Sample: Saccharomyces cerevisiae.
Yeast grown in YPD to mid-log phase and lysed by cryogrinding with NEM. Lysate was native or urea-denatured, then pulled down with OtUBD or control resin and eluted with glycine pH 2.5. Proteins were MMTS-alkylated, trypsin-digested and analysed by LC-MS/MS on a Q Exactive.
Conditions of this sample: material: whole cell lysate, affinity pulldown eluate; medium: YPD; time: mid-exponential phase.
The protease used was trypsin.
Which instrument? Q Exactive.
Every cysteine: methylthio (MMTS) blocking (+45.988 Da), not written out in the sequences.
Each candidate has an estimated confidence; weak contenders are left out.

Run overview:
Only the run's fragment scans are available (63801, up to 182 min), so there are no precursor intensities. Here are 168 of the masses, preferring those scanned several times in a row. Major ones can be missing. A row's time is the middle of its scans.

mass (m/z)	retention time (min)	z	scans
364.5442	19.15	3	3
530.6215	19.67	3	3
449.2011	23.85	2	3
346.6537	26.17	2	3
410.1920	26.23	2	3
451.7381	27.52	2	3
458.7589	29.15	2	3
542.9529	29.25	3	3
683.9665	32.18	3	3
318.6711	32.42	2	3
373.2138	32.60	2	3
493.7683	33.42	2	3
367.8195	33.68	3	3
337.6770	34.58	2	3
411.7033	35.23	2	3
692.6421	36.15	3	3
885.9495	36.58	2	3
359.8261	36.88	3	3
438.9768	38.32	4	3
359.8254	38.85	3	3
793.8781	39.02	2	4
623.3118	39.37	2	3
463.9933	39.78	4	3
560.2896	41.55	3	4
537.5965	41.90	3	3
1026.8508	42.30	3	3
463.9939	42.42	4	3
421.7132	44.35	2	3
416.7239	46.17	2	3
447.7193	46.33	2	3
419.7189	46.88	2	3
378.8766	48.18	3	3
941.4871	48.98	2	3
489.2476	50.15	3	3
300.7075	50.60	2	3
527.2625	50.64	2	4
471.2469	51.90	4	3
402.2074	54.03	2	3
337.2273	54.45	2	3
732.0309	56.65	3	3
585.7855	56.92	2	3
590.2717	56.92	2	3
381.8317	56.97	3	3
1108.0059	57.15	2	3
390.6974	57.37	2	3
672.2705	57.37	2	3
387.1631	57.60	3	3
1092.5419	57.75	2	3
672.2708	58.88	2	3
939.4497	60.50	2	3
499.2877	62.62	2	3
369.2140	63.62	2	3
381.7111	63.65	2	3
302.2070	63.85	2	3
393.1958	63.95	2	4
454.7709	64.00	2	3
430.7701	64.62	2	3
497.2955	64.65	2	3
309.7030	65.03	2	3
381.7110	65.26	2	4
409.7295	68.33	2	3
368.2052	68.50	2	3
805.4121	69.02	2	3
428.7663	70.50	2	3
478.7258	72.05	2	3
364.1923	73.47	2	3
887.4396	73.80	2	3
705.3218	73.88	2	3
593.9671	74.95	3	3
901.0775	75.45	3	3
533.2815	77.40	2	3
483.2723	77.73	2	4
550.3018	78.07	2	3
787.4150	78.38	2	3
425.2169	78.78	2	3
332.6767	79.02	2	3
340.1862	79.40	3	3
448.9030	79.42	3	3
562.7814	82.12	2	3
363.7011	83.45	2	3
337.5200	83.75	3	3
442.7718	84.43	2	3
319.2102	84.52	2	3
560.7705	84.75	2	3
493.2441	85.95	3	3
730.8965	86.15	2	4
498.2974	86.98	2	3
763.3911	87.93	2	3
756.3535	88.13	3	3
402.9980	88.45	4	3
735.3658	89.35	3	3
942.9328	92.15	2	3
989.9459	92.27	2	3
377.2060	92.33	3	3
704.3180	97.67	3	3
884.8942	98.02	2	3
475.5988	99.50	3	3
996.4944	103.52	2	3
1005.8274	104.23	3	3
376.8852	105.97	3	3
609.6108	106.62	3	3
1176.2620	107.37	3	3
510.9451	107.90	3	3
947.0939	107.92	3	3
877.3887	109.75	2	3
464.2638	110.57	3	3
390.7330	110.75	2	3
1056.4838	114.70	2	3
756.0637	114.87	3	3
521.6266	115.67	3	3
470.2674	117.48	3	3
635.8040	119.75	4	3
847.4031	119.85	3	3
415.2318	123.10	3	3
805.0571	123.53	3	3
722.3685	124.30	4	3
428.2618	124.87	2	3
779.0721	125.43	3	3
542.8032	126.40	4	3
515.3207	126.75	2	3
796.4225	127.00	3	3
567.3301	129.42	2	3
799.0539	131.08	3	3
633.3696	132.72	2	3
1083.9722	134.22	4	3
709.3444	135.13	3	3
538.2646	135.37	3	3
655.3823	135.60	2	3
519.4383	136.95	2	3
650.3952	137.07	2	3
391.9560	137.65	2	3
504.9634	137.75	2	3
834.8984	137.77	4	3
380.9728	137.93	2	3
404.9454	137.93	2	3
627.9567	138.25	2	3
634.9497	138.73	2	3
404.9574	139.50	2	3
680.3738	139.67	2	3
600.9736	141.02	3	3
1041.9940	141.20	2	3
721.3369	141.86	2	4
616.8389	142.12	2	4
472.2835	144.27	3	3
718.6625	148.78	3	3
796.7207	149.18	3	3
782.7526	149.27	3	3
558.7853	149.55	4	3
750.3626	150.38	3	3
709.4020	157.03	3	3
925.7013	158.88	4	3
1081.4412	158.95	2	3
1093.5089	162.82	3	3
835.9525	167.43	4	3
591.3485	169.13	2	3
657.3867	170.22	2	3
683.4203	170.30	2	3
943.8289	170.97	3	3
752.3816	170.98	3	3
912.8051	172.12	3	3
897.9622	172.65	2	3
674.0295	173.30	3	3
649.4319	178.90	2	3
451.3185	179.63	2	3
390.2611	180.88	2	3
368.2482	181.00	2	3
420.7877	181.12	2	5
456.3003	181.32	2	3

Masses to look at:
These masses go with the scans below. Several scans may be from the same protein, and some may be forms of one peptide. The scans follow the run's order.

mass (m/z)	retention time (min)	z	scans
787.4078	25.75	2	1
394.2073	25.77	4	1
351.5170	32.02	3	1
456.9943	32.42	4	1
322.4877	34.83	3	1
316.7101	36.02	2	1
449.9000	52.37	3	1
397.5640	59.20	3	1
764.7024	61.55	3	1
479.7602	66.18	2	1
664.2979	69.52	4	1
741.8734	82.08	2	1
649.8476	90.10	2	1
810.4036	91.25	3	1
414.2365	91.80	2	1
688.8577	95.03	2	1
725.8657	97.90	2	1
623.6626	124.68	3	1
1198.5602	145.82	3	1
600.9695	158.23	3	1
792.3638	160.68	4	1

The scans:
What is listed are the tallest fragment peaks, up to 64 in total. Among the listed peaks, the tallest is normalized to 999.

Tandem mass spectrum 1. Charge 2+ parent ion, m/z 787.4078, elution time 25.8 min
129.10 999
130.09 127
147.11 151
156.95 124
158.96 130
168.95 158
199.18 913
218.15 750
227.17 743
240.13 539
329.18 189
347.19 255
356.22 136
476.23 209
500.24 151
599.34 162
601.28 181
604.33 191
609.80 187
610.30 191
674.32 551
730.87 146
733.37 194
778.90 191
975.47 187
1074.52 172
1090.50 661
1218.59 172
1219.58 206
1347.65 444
Interpreted peaks: 147.11 y1 | 218.15 y2 | 347.19 y3 | 476.23 y4 | 604.33 y5 | 733.37 y6 | 975.47 y8 | 1090.50 y9 | 1218.59 y10 | 609.80 y10++ | 1347.65 y11 | 674.32 y11++ | 730.87 y12++ | 227.17 b2 | 356.22 b3 | 599.34 b5 | 129.10 y1-H2O | 130.09 y1-NH3 | 329.18 y3-H2O | 601.28 y10-NH3++ | 199.18 a2 | 778.90 prec-NH3++ | 500.24 internal NQEK | 610.30 y10++ iso1 | 1219.58 y10 iso1
Top hit: LLEKDNQEKEEAK (confidence 0.99)
Protein: Acyl-CoA desaturase 1 (OLE1, P21147)

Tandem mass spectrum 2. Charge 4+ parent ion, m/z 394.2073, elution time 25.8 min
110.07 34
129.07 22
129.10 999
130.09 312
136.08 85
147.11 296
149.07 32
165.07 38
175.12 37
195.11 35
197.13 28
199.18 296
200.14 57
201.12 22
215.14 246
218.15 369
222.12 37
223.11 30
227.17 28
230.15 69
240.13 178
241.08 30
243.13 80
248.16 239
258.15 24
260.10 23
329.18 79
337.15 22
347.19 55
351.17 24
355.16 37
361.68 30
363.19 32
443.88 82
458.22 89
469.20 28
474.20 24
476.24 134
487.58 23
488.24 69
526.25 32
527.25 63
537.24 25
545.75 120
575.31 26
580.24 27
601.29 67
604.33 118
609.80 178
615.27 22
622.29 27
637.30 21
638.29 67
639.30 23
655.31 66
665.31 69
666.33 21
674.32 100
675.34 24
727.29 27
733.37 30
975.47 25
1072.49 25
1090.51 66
The same neutral mass as scan 1, in a different charge state and at about the same time. The peaks in common include that scan's y3, y4, y5, y6, y8, y9, y10++ and y11++.
Interpreted peaks: 147.11 y1 | 218.15 y2 | 347.19 y3 | 476.24 y4 | 604.33 y5 | 733.37 y6 | 975.47 y8 | 488.24 y8++ | 1090.51 y9 | 545.75 y9++ | 609.80 y10++ | 674.32 y11++ | 487.58 y12+++ | 227.17 b2 | 129.10 y1-H2O | 130.09 y1-NH3 | 200.14 y2-H2O | 201.12 y2-NH3 | 329.18 y3-H2O | 458.22 y4-H2O | 1072.49 y9-H2O | 537.24 y9-NH3++ | 601.29 y10-NH3++ | 665.31 y11-H2O++ | 199.18 a2 | 215.14 internal LE-CO | 230.15 internal EK-CO | 240.13 internal EK-H2O | 243.13 internal LE | 258.15 internal EK
Top hit: LLEKDNQEKEEAK (confidence 0.99)
Protein: Acyl-CoA desaturase 1 (OLE1, P21147)

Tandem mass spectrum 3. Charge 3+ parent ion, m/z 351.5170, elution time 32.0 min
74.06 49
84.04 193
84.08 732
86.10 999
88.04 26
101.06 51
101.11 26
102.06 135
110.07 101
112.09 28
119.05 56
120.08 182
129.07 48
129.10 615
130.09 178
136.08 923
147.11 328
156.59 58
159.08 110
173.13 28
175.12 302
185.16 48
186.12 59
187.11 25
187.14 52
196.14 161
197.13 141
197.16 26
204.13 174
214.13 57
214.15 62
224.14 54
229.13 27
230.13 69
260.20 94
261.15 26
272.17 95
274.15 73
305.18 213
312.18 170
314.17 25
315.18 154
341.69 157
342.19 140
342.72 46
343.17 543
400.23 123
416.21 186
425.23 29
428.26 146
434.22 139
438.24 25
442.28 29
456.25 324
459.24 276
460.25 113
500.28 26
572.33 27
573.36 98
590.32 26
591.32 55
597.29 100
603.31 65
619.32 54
Interpreted peaks: 147.11 y1 | 74.06 y1++ | 204.13 y2 | 305.18 y3 | 434.22 y4 | 597.29 y5 | 214.13 b2 | 343.17 b3 | 456.25 b4 | 619.32 b5 | 129.10 y1-H2O | 130.09 y1-NH3 | 186.12 y2-H2O | 187.11 y2-NH3 | 416.21 y4-H2O | 438.24 b4-H2O | 315.18 a3 | 428.26 a4 | 591.32 a5 | 159.08 internal TG | 84.04 imm. E-H2O | 84.08 imm. K-NH3 | 86.10 imm. L/I | 101.11 imm. K | 102.06 imm. E | 112.09 imm. R-NH3 | 136.08 imm. Y
Top hit: RGEIYETGK (confidence 0.99)
Protein: Acyl-CoA desaturase 1 (OLE1, P21147)

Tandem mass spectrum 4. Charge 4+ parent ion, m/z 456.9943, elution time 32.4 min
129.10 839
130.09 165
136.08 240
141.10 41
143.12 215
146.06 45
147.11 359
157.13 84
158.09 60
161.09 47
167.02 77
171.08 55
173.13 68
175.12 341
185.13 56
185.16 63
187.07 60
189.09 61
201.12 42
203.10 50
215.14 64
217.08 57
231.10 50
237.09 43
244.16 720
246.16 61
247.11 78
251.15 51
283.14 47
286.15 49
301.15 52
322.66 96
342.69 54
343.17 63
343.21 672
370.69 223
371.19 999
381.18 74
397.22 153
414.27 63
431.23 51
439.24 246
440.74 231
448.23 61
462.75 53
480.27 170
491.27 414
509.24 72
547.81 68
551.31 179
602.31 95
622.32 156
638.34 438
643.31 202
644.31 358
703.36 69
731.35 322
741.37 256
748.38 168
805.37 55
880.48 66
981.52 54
Interpreted peaks: 175.12 y1 | 246.16 y2 | 343.21 y3 | 480.27 y4 | 551.31 y5 | 638.34 y6 | 880.48 y7 | 440.74 y7++ | 981.52 y8 | 491.27 y8++ | 547.81 y9++ | 602.31 b6 | 731.35 b7 | 158.09 y1-NH3 | 703.36 a7
Top hit: KVTESGEITK[GG]SAHPAR (confidence 0.90)
Protein: H/ACA ribonucleoprotein complex subunit NOP10 (NOP10, Q6Q547)

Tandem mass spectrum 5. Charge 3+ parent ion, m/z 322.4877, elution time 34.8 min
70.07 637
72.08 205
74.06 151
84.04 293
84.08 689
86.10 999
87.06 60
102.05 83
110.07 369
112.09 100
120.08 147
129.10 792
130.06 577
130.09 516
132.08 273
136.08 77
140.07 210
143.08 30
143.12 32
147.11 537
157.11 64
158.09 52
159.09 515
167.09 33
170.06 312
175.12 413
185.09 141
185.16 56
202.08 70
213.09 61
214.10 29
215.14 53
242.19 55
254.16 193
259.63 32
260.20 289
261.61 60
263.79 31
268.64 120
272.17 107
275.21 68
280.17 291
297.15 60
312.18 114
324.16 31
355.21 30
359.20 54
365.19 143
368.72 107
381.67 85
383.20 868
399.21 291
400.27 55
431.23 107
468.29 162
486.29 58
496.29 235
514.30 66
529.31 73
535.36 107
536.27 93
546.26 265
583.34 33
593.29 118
Interpreted peaks: 175.12 y1 | 312.18 y2 | 399.21 y3 | 536.27 y4 | 268.64 y4++ | 593.29 y5 | 297.15 y5++ | 157.11 y1-H2O | 158.09 y1-NH3 | 259.63 y4-H2O++ | 381.67 y6-NH3++ | 110.07 imm. H | 112.09 imm. R-NH3 | 159.09 imm. W
Top hit: WWGHSHR (confidence 0.99)
Protein: Acyl-CoA desaturase 1 (OLE1, P21147)

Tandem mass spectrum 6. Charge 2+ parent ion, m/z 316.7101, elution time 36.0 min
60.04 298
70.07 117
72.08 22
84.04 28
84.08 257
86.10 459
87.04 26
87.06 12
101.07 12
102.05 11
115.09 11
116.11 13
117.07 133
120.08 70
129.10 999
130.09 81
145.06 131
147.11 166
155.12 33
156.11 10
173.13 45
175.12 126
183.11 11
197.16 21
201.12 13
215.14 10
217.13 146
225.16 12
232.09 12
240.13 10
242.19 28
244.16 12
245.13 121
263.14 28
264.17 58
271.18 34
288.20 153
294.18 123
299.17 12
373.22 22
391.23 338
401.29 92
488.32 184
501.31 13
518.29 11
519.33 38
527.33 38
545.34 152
Interpreted peaks: nothing assigned
Top hit: not identified

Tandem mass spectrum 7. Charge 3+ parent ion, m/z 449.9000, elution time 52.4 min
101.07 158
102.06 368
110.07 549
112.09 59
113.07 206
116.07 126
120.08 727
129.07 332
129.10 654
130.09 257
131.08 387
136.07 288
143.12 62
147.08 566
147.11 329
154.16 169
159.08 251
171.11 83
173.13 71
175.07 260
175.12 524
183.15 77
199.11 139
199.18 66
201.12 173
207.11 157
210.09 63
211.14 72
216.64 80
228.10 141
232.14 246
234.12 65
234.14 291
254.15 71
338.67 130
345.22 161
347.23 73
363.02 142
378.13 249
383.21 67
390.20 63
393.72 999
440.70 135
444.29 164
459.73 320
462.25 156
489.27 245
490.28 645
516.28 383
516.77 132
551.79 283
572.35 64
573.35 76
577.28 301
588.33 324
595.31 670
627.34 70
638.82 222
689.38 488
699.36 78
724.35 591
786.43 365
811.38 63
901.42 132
Interpreted peaks: 175.12 y1 | 216.64 y3++ | 338.67 y5++ | 459.73 y7++ | 516.28 y8++ | 551.79 y9++ | 595.31 y10++ | 638.82 y11++ | 159.08 b2 | 228.10 b3-H2O | 131.08 a2 | 102.06 imm. E | 112.09 imm. R-NH3
Top hit: ASSAILEDETRR (confidence 0.99)
Protein: Serine/threonine-protein phosphatase 2B catalytic subunit A1 (CNA1, P23287)

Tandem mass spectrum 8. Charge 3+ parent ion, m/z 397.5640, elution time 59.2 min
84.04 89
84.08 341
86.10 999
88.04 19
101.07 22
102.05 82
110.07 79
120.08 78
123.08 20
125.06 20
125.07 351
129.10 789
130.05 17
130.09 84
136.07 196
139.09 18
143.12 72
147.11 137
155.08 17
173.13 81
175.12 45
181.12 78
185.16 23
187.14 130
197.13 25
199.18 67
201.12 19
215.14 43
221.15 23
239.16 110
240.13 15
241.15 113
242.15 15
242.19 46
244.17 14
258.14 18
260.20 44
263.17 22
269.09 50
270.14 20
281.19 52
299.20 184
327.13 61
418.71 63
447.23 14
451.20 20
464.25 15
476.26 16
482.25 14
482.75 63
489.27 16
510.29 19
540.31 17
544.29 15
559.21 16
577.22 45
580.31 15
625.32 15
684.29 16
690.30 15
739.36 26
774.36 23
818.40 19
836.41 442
Interpreted peaks: 147.11 y1 | 260.20 y2 | 510.29 y4 | 625.32 y5 | 739.36 y6 | 836.41 y7 | 418.71 y7++ | 482.75 y8++ | 129.10 y1-H2O | 130.09 y1-NH3 | 242.19 y2-H2O | 818.40 y7-H2O | 199.18 a2 | 327.13 internal PND | 577.22 internal PNDSY | 690.30 internal PNDSYI | 84.08 imm. K-NH3 | 86.10 imm. L/I | 88.04 imm. D | 136.07 imm. Y
Top hit: IIKPNDSYIK (confidence 0.99)
Protein: Serine/threonine-protein phosphatase 2B catalytic subunit A1 (CNA1, P23287)

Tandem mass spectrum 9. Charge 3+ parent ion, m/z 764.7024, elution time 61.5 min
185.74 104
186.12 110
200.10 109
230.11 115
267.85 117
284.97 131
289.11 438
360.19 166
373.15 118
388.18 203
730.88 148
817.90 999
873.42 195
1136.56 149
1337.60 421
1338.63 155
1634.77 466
Interpreted peaks: 1337.60 y13 | 1634.77 y16 | 817.90 y16++ | 289.11 b3 | 388.18 b4 | 873.42 y8-NH3 | 360.19 a4 | 200.10 internal AQ
Top hit: SSNVAAQPSLSDASSGSNDKELK (confidence 0.60)
Protein: Guanine nucleotide-binding protein alpha-2 subunit (GPA2, P10823), if the peptide is right

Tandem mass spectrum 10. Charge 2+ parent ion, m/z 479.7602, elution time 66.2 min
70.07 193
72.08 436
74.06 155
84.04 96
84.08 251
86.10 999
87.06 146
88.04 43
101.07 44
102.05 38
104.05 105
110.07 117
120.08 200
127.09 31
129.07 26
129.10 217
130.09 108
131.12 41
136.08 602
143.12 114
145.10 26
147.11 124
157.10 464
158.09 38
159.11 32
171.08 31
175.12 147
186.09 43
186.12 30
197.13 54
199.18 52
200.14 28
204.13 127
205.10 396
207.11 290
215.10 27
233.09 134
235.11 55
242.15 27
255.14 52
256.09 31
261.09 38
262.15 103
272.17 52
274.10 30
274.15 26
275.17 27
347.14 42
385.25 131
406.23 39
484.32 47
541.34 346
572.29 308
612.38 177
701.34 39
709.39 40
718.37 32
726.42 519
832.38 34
Interpreted peaks: 175.12 y1 | 272.17 y2 | 385.25 y3 | 484.32 y4 | 541.34 y5 | 612.38 y6 | 726.42 y7 | 233.09 b2 | 347.14 b3 | 158.09 y1-NH3 | 255.14 y2-NH3 | 709.39 y7-NH3 | 74.06 a1 | 205.10 a2 | 101.07 internal AG-CO | 129.07 internal AG | 129.10 internal GV-CO | 157.10 internal GV | 186.09 internal NA | 70.07 imm. P | 72.08 imm. V | 86.10 imm. L/I | 87.06 imm. N | 104.05 imm. M
Top hit: TMNAGVLPR (confidence 0.99)
Protein: Serine/threonine-protein phosphatase 2B catalytic subunit A1 (CNA1, P23287)

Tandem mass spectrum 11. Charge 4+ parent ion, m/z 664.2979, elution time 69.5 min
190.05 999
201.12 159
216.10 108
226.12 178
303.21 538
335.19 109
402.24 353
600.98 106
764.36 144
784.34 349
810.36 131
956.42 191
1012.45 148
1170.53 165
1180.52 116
Interpreted peaks: 335.19 y3 | 956.42 y10 | 1180.52 y12 | 764.36 y15++ | 190.05 b1 | 201.12 internal LS | 216.10 internal SQ
Top hit: [Acetyl]-M[Oxidation]ESQQLSQHPHISHGSACASVTSK (confidence 0.60)
Protein: Transposon Ty1-LR4 Gag-Pol polyprotein (TY1B-LR4, P0C2I7) (or a close relative), if the peptide is right

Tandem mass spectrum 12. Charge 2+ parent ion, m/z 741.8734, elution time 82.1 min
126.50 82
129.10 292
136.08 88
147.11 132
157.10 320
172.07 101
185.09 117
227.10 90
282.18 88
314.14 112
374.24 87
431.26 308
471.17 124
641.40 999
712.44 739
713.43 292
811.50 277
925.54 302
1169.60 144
Interpreted peaks: 147.11 y1 | 374.24 y3 | 431.26 y4 | 641.40 y6 | 712.44 y7 | 811.50 y8 | 925.54 y9 | 1169.60 y11 | 185.09 b2 | 314.14 b3 | 129.10 y1-H2O | 157.10 a2 | 172.07 internal GN | 227.10 internal PE | 282.18 internal API | 471.17 internal PEDE
Top hit: SPEDENVAPIGNLK (confidence 0.99)
Protein: G2/mitotic-specific cyclin-3 (CLB3, P24870)

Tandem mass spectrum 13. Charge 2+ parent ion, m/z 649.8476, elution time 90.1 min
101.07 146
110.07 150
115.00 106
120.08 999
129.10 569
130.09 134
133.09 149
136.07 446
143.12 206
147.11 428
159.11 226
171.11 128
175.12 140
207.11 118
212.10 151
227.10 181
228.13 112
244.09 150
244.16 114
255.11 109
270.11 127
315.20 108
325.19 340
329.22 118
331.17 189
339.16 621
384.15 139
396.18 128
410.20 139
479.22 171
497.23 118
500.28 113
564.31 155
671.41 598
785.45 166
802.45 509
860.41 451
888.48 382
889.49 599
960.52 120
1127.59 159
Interpreted peaks: 147.11 y1 | 244.16 y2 | 671.41 y6 | 802.45 y7 | 889.49 y8 | 960.52 y9 | 339.16 b3 | 410.20 b4 | 497.23 b5 | 129.10 y1-H2O | 130.09 y1-NH3 | 207.11 b2-H2O | 479.22 b5-H2O | 101.07 imm. Q
Top hit: [Gln->pyro-Glu]-QLNASMGTLRPK (confidence 0.99)
Protein: Altered inheritance of mitochondria protein 20 (AIM20, P40451)

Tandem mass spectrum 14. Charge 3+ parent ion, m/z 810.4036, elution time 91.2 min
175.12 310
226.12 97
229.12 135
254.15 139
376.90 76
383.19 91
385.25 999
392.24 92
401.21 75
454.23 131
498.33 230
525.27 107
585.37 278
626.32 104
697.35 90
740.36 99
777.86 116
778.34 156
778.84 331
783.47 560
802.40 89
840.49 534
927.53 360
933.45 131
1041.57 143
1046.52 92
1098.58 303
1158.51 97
Interpreted peaks: 175.12 y1 | 385.25 y3 | 498.33 y4 | 585.37 y5 | 783.47 y7 | 392.24 y7++ | 840.49 y8 | 927.53 y9 | 1041.57 y10 | 1098.58 y11 | 401.21 b4 | 254.15 b3-H2O | 383.19 b4-H2O | 454.23 b5-H2O | 525.27 b6-H2O | 626.32 b7-H2O | 697.35 b8-H2O | 229.12 internal VE
Top hit: ATVEAATAATGN[Deamidated]GNTGNSGPTSLPLR (confidence 0.70) / ATVEAATAATGNGN[Deamidated]TGNSGPTSLPLR (confidence 0.10) / ATVEAATAATGNGNTGNSGPTSLPLR picked at isotope +1 (confidence 0.05)
Either deamidation, or the instrument picked a heavier isotope.
Protein: DSC E3 ubiquitin ligase complex subunit 2 (DSC2, Q08232)

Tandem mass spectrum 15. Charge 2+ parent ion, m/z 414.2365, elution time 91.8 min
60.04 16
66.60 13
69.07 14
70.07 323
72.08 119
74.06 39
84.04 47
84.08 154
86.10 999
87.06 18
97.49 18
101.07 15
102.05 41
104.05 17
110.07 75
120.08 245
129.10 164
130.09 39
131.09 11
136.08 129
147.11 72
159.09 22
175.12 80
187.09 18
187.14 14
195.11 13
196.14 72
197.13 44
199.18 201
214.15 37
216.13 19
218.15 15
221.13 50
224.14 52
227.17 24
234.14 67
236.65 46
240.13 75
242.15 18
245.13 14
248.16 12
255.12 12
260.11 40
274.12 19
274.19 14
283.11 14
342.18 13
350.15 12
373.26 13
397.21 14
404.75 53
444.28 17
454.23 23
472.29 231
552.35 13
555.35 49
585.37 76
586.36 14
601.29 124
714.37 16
Interpreted peaks: 147.11 y1 | 234.14 y2 | 397.21 y3 | 454.23 y4 | 601.29 y5 | 227.17 b2 | 129.10 y1-H2O | 130.09 y1-NH3 | 216.13 y2-H2O | 199.18 a2 | 60.04 imm. S | 84.08 imm. K-NH3 | 86.10 imm. L/I | 120.08 imm. F | 136.08 imm. Y
Top hit: LLFGYSK (confidence 0.99)
Protein: Glycerol-3-phosphate O-acyltransferase 2 (GPT2, P36148)

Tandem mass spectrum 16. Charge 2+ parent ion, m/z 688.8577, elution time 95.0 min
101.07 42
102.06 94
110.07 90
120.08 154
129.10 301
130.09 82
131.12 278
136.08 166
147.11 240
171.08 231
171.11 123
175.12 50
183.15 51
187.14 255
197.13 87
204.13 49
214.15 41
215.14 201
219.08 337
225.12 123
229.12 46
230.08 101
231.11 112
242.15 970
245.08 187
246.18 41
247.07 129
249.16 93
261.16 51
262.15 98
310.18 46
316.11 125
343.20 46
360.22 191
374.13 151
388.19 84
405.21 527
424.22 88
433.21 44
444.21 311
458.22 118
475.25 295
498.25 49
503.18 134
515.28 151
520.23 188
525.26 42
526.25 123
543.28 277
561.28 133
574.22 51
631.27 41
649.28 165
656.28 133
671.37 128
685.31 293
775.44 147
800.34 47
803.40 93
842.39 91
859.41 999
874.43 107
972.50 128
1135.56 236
Interpreted peaks: 147.11 y1 | 204.13 y2 | 520.23 y5 | 649.28 y6 | 859.41 y8 | 972.50 y9 | 1135.56 y10 | 242.15 b2 | 405.21 b3 | 129.10 y1-H2O | 130.09 y1-NH3 | 631.27 y6-H2O | 842.39 y8-NH3 | 225.12 b2-NH3 | 388.19 b3-NH3 | 214.15 a2 | 444.21 internal IESN | 656.28 internal PIESND | 101.07 imm. Q | 102.06 imm. E | 136.08 imm. Y
Top hit: LQYLPIESNDGK (confidence 0.99)
Protein: ER membrane protein complex subunit 5 (EMC5, P40540)

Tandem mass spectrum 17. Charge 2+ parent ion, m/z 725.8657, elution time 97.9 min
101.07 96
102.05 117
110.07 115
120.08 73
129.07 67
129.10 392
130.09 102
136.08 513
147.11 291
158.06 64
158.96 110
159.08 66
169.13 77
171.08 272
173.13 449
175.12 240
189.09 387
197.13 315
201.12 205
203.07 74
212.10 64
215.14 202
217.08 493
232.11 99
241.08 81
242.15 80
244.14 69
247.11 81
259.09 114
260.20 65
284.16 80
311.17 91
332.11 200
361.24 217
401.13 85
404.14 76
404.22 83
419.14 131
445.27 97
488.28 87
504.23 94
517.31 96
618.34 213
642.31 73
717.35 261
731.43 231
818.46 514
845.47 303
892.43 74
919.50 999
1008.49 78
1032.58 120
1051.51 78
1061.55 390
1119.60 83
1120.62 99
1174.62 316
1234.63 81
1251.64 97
Interpreted peaks: 147.11 y1 | 260.20 y2 | 361.24 y3 | 618.34 y5 | 731.43 y6 | 818.46 y7 | 919.50 y8 | 1032.58 y9 | 217.08 b2 | 332.11 b3 | 419.14 b4 | 129.10 y1-H2O | 130.09 y1-NH3 | 401.13 b4-H2O | 189.09 a2 | 717.35 prec-NH3++ | 173.13 internal SL-CO | 197.13 internal LT-H2O | 201.12 internal SL | 203.07 internal DS | 215.14 internal LT | 242.15 internal IQ | 101.07 imm. Q | 102.05 imm. E
Top hit: TDDSLTSIQETIK (confidence 0.99)
Protein: Probable palmitoyltransferase AKR2 (AKR2, Q12013)

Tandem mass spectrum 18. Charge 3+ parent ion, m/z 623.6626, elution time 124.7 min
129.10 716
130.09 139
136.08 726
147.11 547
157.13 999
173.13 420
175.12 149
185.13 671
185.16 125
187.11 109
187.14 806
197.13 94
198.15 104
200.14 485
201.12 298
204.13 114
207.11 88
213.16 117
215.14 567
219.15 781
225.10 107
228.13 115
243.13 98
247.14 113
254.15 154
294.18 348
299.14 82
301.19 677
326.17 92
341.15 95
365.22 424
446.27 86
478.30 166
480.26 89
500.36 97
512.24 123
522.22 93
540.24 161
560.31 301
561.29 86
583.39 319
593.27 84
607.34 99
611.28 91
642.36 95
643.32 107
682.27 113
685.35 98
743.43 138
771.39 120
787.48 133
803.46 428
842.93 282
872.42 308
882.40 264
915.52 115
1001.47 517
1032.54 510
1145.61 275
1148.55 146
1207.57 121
Interpreted peaks: 147.11 y1 | 294.18 y2 | 365.22 y3 | 478.30 y4 | 607.34 y5 | 803.46 y7 | 1032.54 y9 | 1145.61 y10 | 685.35 y12++ | 842.93 y15++ | 185.13 b2 | 129.10 y1-H2O | 130.09 y1-NH3 | 254.15 b3-H2O | 157.13 a2 | 326.17 internal PVE
Top hit: LASIDSHINDPVEIAFK (confidence 0.99)
Protein: Protein virilizer (VIR1, P53185)

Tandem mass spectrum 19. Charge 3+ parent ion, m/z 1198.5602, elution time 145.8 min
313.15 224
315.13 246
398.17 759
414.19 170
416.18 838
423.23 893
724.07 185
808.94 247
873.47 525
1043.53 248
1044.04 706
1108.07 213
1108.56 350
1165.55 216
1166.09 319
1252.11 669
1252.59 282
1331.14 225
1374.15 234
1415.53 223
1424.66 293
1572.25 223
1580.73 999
Interpreted peaks: 423.23 y3 | 808.94 y14++ | 873.47 y15++ | 1043.53 y19++ | 1108.07 y20++ | 1165.55 y21++ | 1374.15 y26++ | 1424.66 y27++ | 1580.73 y30++ | 1572.25 y30-NH3++ | 315.13 b4-H2O | 416.18 b5-H2O | 313.15 internal PTN
Top hit: GSSTTPTNTSSAGDDEPGADEPARPLGVQFLDTFR (confidence 0.90)
Protein: DSC E3 ubiquitin ligase complex subunit 2 (DSC2, Q08232)

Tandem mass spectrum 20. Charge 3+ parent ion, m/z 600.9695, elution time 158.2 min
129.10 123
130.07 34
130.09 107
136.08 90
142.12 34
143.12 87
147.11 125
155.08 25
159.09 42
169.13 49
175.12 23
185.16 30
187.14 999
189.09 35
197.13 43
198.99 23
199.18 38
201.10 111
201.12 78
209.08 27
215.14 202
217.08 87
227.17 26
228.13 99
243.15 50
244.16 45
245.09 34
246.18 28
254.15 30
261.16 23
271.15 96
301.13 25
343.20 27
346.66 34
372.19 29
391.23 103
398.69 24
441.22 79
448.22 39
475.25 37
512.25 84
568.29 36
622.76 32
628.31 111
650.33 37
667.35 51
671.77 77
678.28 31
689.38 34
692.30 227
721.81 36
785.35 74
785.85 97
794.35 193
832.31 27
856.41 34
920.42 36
Interpreted peaks: 147.11 y1 | 448.22 y3 | 692.30 y5 | 346.66 y5++ | 920.42 y7 | 228.13 b2 | 568.29 b5 | 667.35 b6 | 129.10 y1-H2O | 130.09 y1-NH3 | 628.31 y5-CH4SO | 856.41 y7-CH4SO | 650.33 b6-NH3 | 159.09 imm. W
Top hit: INWGPVLTDLPM[Oxidation]WDK (confidence 0.99)
Protein: Acyl-CoA desaturase 1 (OLE1, P21147)

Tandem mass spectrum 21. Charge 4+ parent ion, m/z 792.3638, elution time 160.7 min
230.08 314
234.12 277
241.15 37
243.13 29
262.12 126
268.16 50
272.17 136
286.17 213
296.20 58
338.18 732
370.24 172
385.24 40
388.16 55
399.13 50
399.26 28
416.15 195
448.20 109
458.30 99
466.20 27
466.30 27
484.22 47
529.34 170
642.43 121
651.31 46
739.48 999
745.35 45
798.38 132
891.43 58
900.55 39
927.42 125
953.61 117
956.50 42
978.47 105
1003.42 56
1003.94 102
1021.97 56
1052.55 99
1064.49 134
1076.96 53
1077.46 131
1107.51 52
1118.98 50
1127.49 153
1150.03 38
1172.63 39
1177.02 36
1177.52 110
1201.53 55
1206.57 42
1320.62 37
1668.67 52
Interpreted peaks: 338.18 y2 | 651.31 y5 | 798.38 y6 | 927.42 y7 | 1064.49 y8 | 1201.53 y9 | 1003.42 y16++ | 1076.96 y17++ | 1127.49 y18++ | 1177.02 y19++ | 230.08 b2 | 416.15 b3 | 1118.98 y18-NH3++ | 399.13 b3-NH3 | 388.16 a3 | 268.16 internal ITA-H2O | 286.17 internal ITA | 385.24 internal TAIV | 399.26 internal ITAI | 1077.46 y17++ iso1
Top hit: DNWITAIVTFGEGYHNFHHEFPTDYR (confidence 0.90)
Protein: Acyl-CoA desaturase 1 (OLE1, P21147)

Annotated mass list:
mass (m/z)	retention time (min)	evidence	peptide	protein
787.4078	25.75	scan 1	LLEKDNQEKEEAK	OLE1
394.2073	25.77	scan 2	LLEKDNQEKEEAK	OLE1
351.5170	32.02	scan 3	RGEIYETGK	OLE1
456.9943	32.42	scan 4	KVTESGEITK[GG]SAHPAR	NOP10
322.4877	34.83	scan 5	WWGHSHR	OLE1
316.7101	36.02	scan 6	unknown	-
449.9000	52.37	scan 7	ASSAILEDETRR	CNA1
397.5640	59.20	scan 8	IIKPNDSYIK	CNA1
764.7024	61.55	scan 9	SSNVAAQPSLSDASSGSNDKELK (uncertain)	GPA2, if the peptide is right
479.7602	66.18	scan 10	TMNAGVLPR	CNA1
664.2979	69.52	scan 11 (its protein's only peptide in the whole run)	[Acetyl]-M[Oxidation]ESQQLSQHPHISHGSACASVTSK (uncertain)	TY1B-LR4 (or a close relative), if the peptide is right (rests on one peptide)
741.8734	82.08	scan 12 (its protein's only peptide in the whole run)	SPEDENVAPIGNLK	CLB3 (rests on one peptide)
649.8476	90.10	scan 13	[Gln->pyro-Glu]-QLNASMGTLRPK	AIM20
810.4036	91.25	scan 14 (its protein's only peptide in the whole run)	ATVEAATAATGN[Deamidated]GNTGNSGPTSLPLR (uncertain)	DSC2 (rests on one peptide)
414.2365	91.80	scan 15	LLFGYSK	GPT2
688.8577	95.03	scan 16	LQYLPIESNDGK	EMC5
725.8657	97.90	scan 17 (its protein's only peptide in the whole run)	TDDSLTSIQETIK	AKR2 (rests on one peptide)
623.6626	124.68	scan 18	LASIDSHINDPVEIAFK	VIR1
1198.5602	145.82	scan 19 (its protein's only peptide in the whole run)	GSSTTPTNTSSAGDDEPGADEPARPLGVQFLDTFR	DSC2 (rests on one peptide)
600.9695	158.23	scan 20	INWGPVLTDLPM[Oxidation]WDK	OLE1
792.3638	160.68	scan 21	DNWITAIVTFGEGYHNFHHEFPTDYR	OLE1

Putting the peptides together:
- Scans 1, 2, 3, 5, 20 and 21: 5 peptides of Acyl-CoA desaturase 1 (OLE1, P21147). These scans cover residues 80-92, 193-199, 321-346, 400-414 and 500-508 of its 510 residues.
- Scans 7, 8 and 10: 3 peptides of Serine/threonine-protein phosphatase 2B catalytic subunit A1 (CNA1, P23287). These scans cover residues 12-21, 444-455 and 487-495 of its 553 residues.
- Scans 14 and 19: 2 peptides of DSC E3 ubiquitin ligase complex subunit 2 (DSC2, Q08232). These scans cover residues 261-321 of its 322 residues.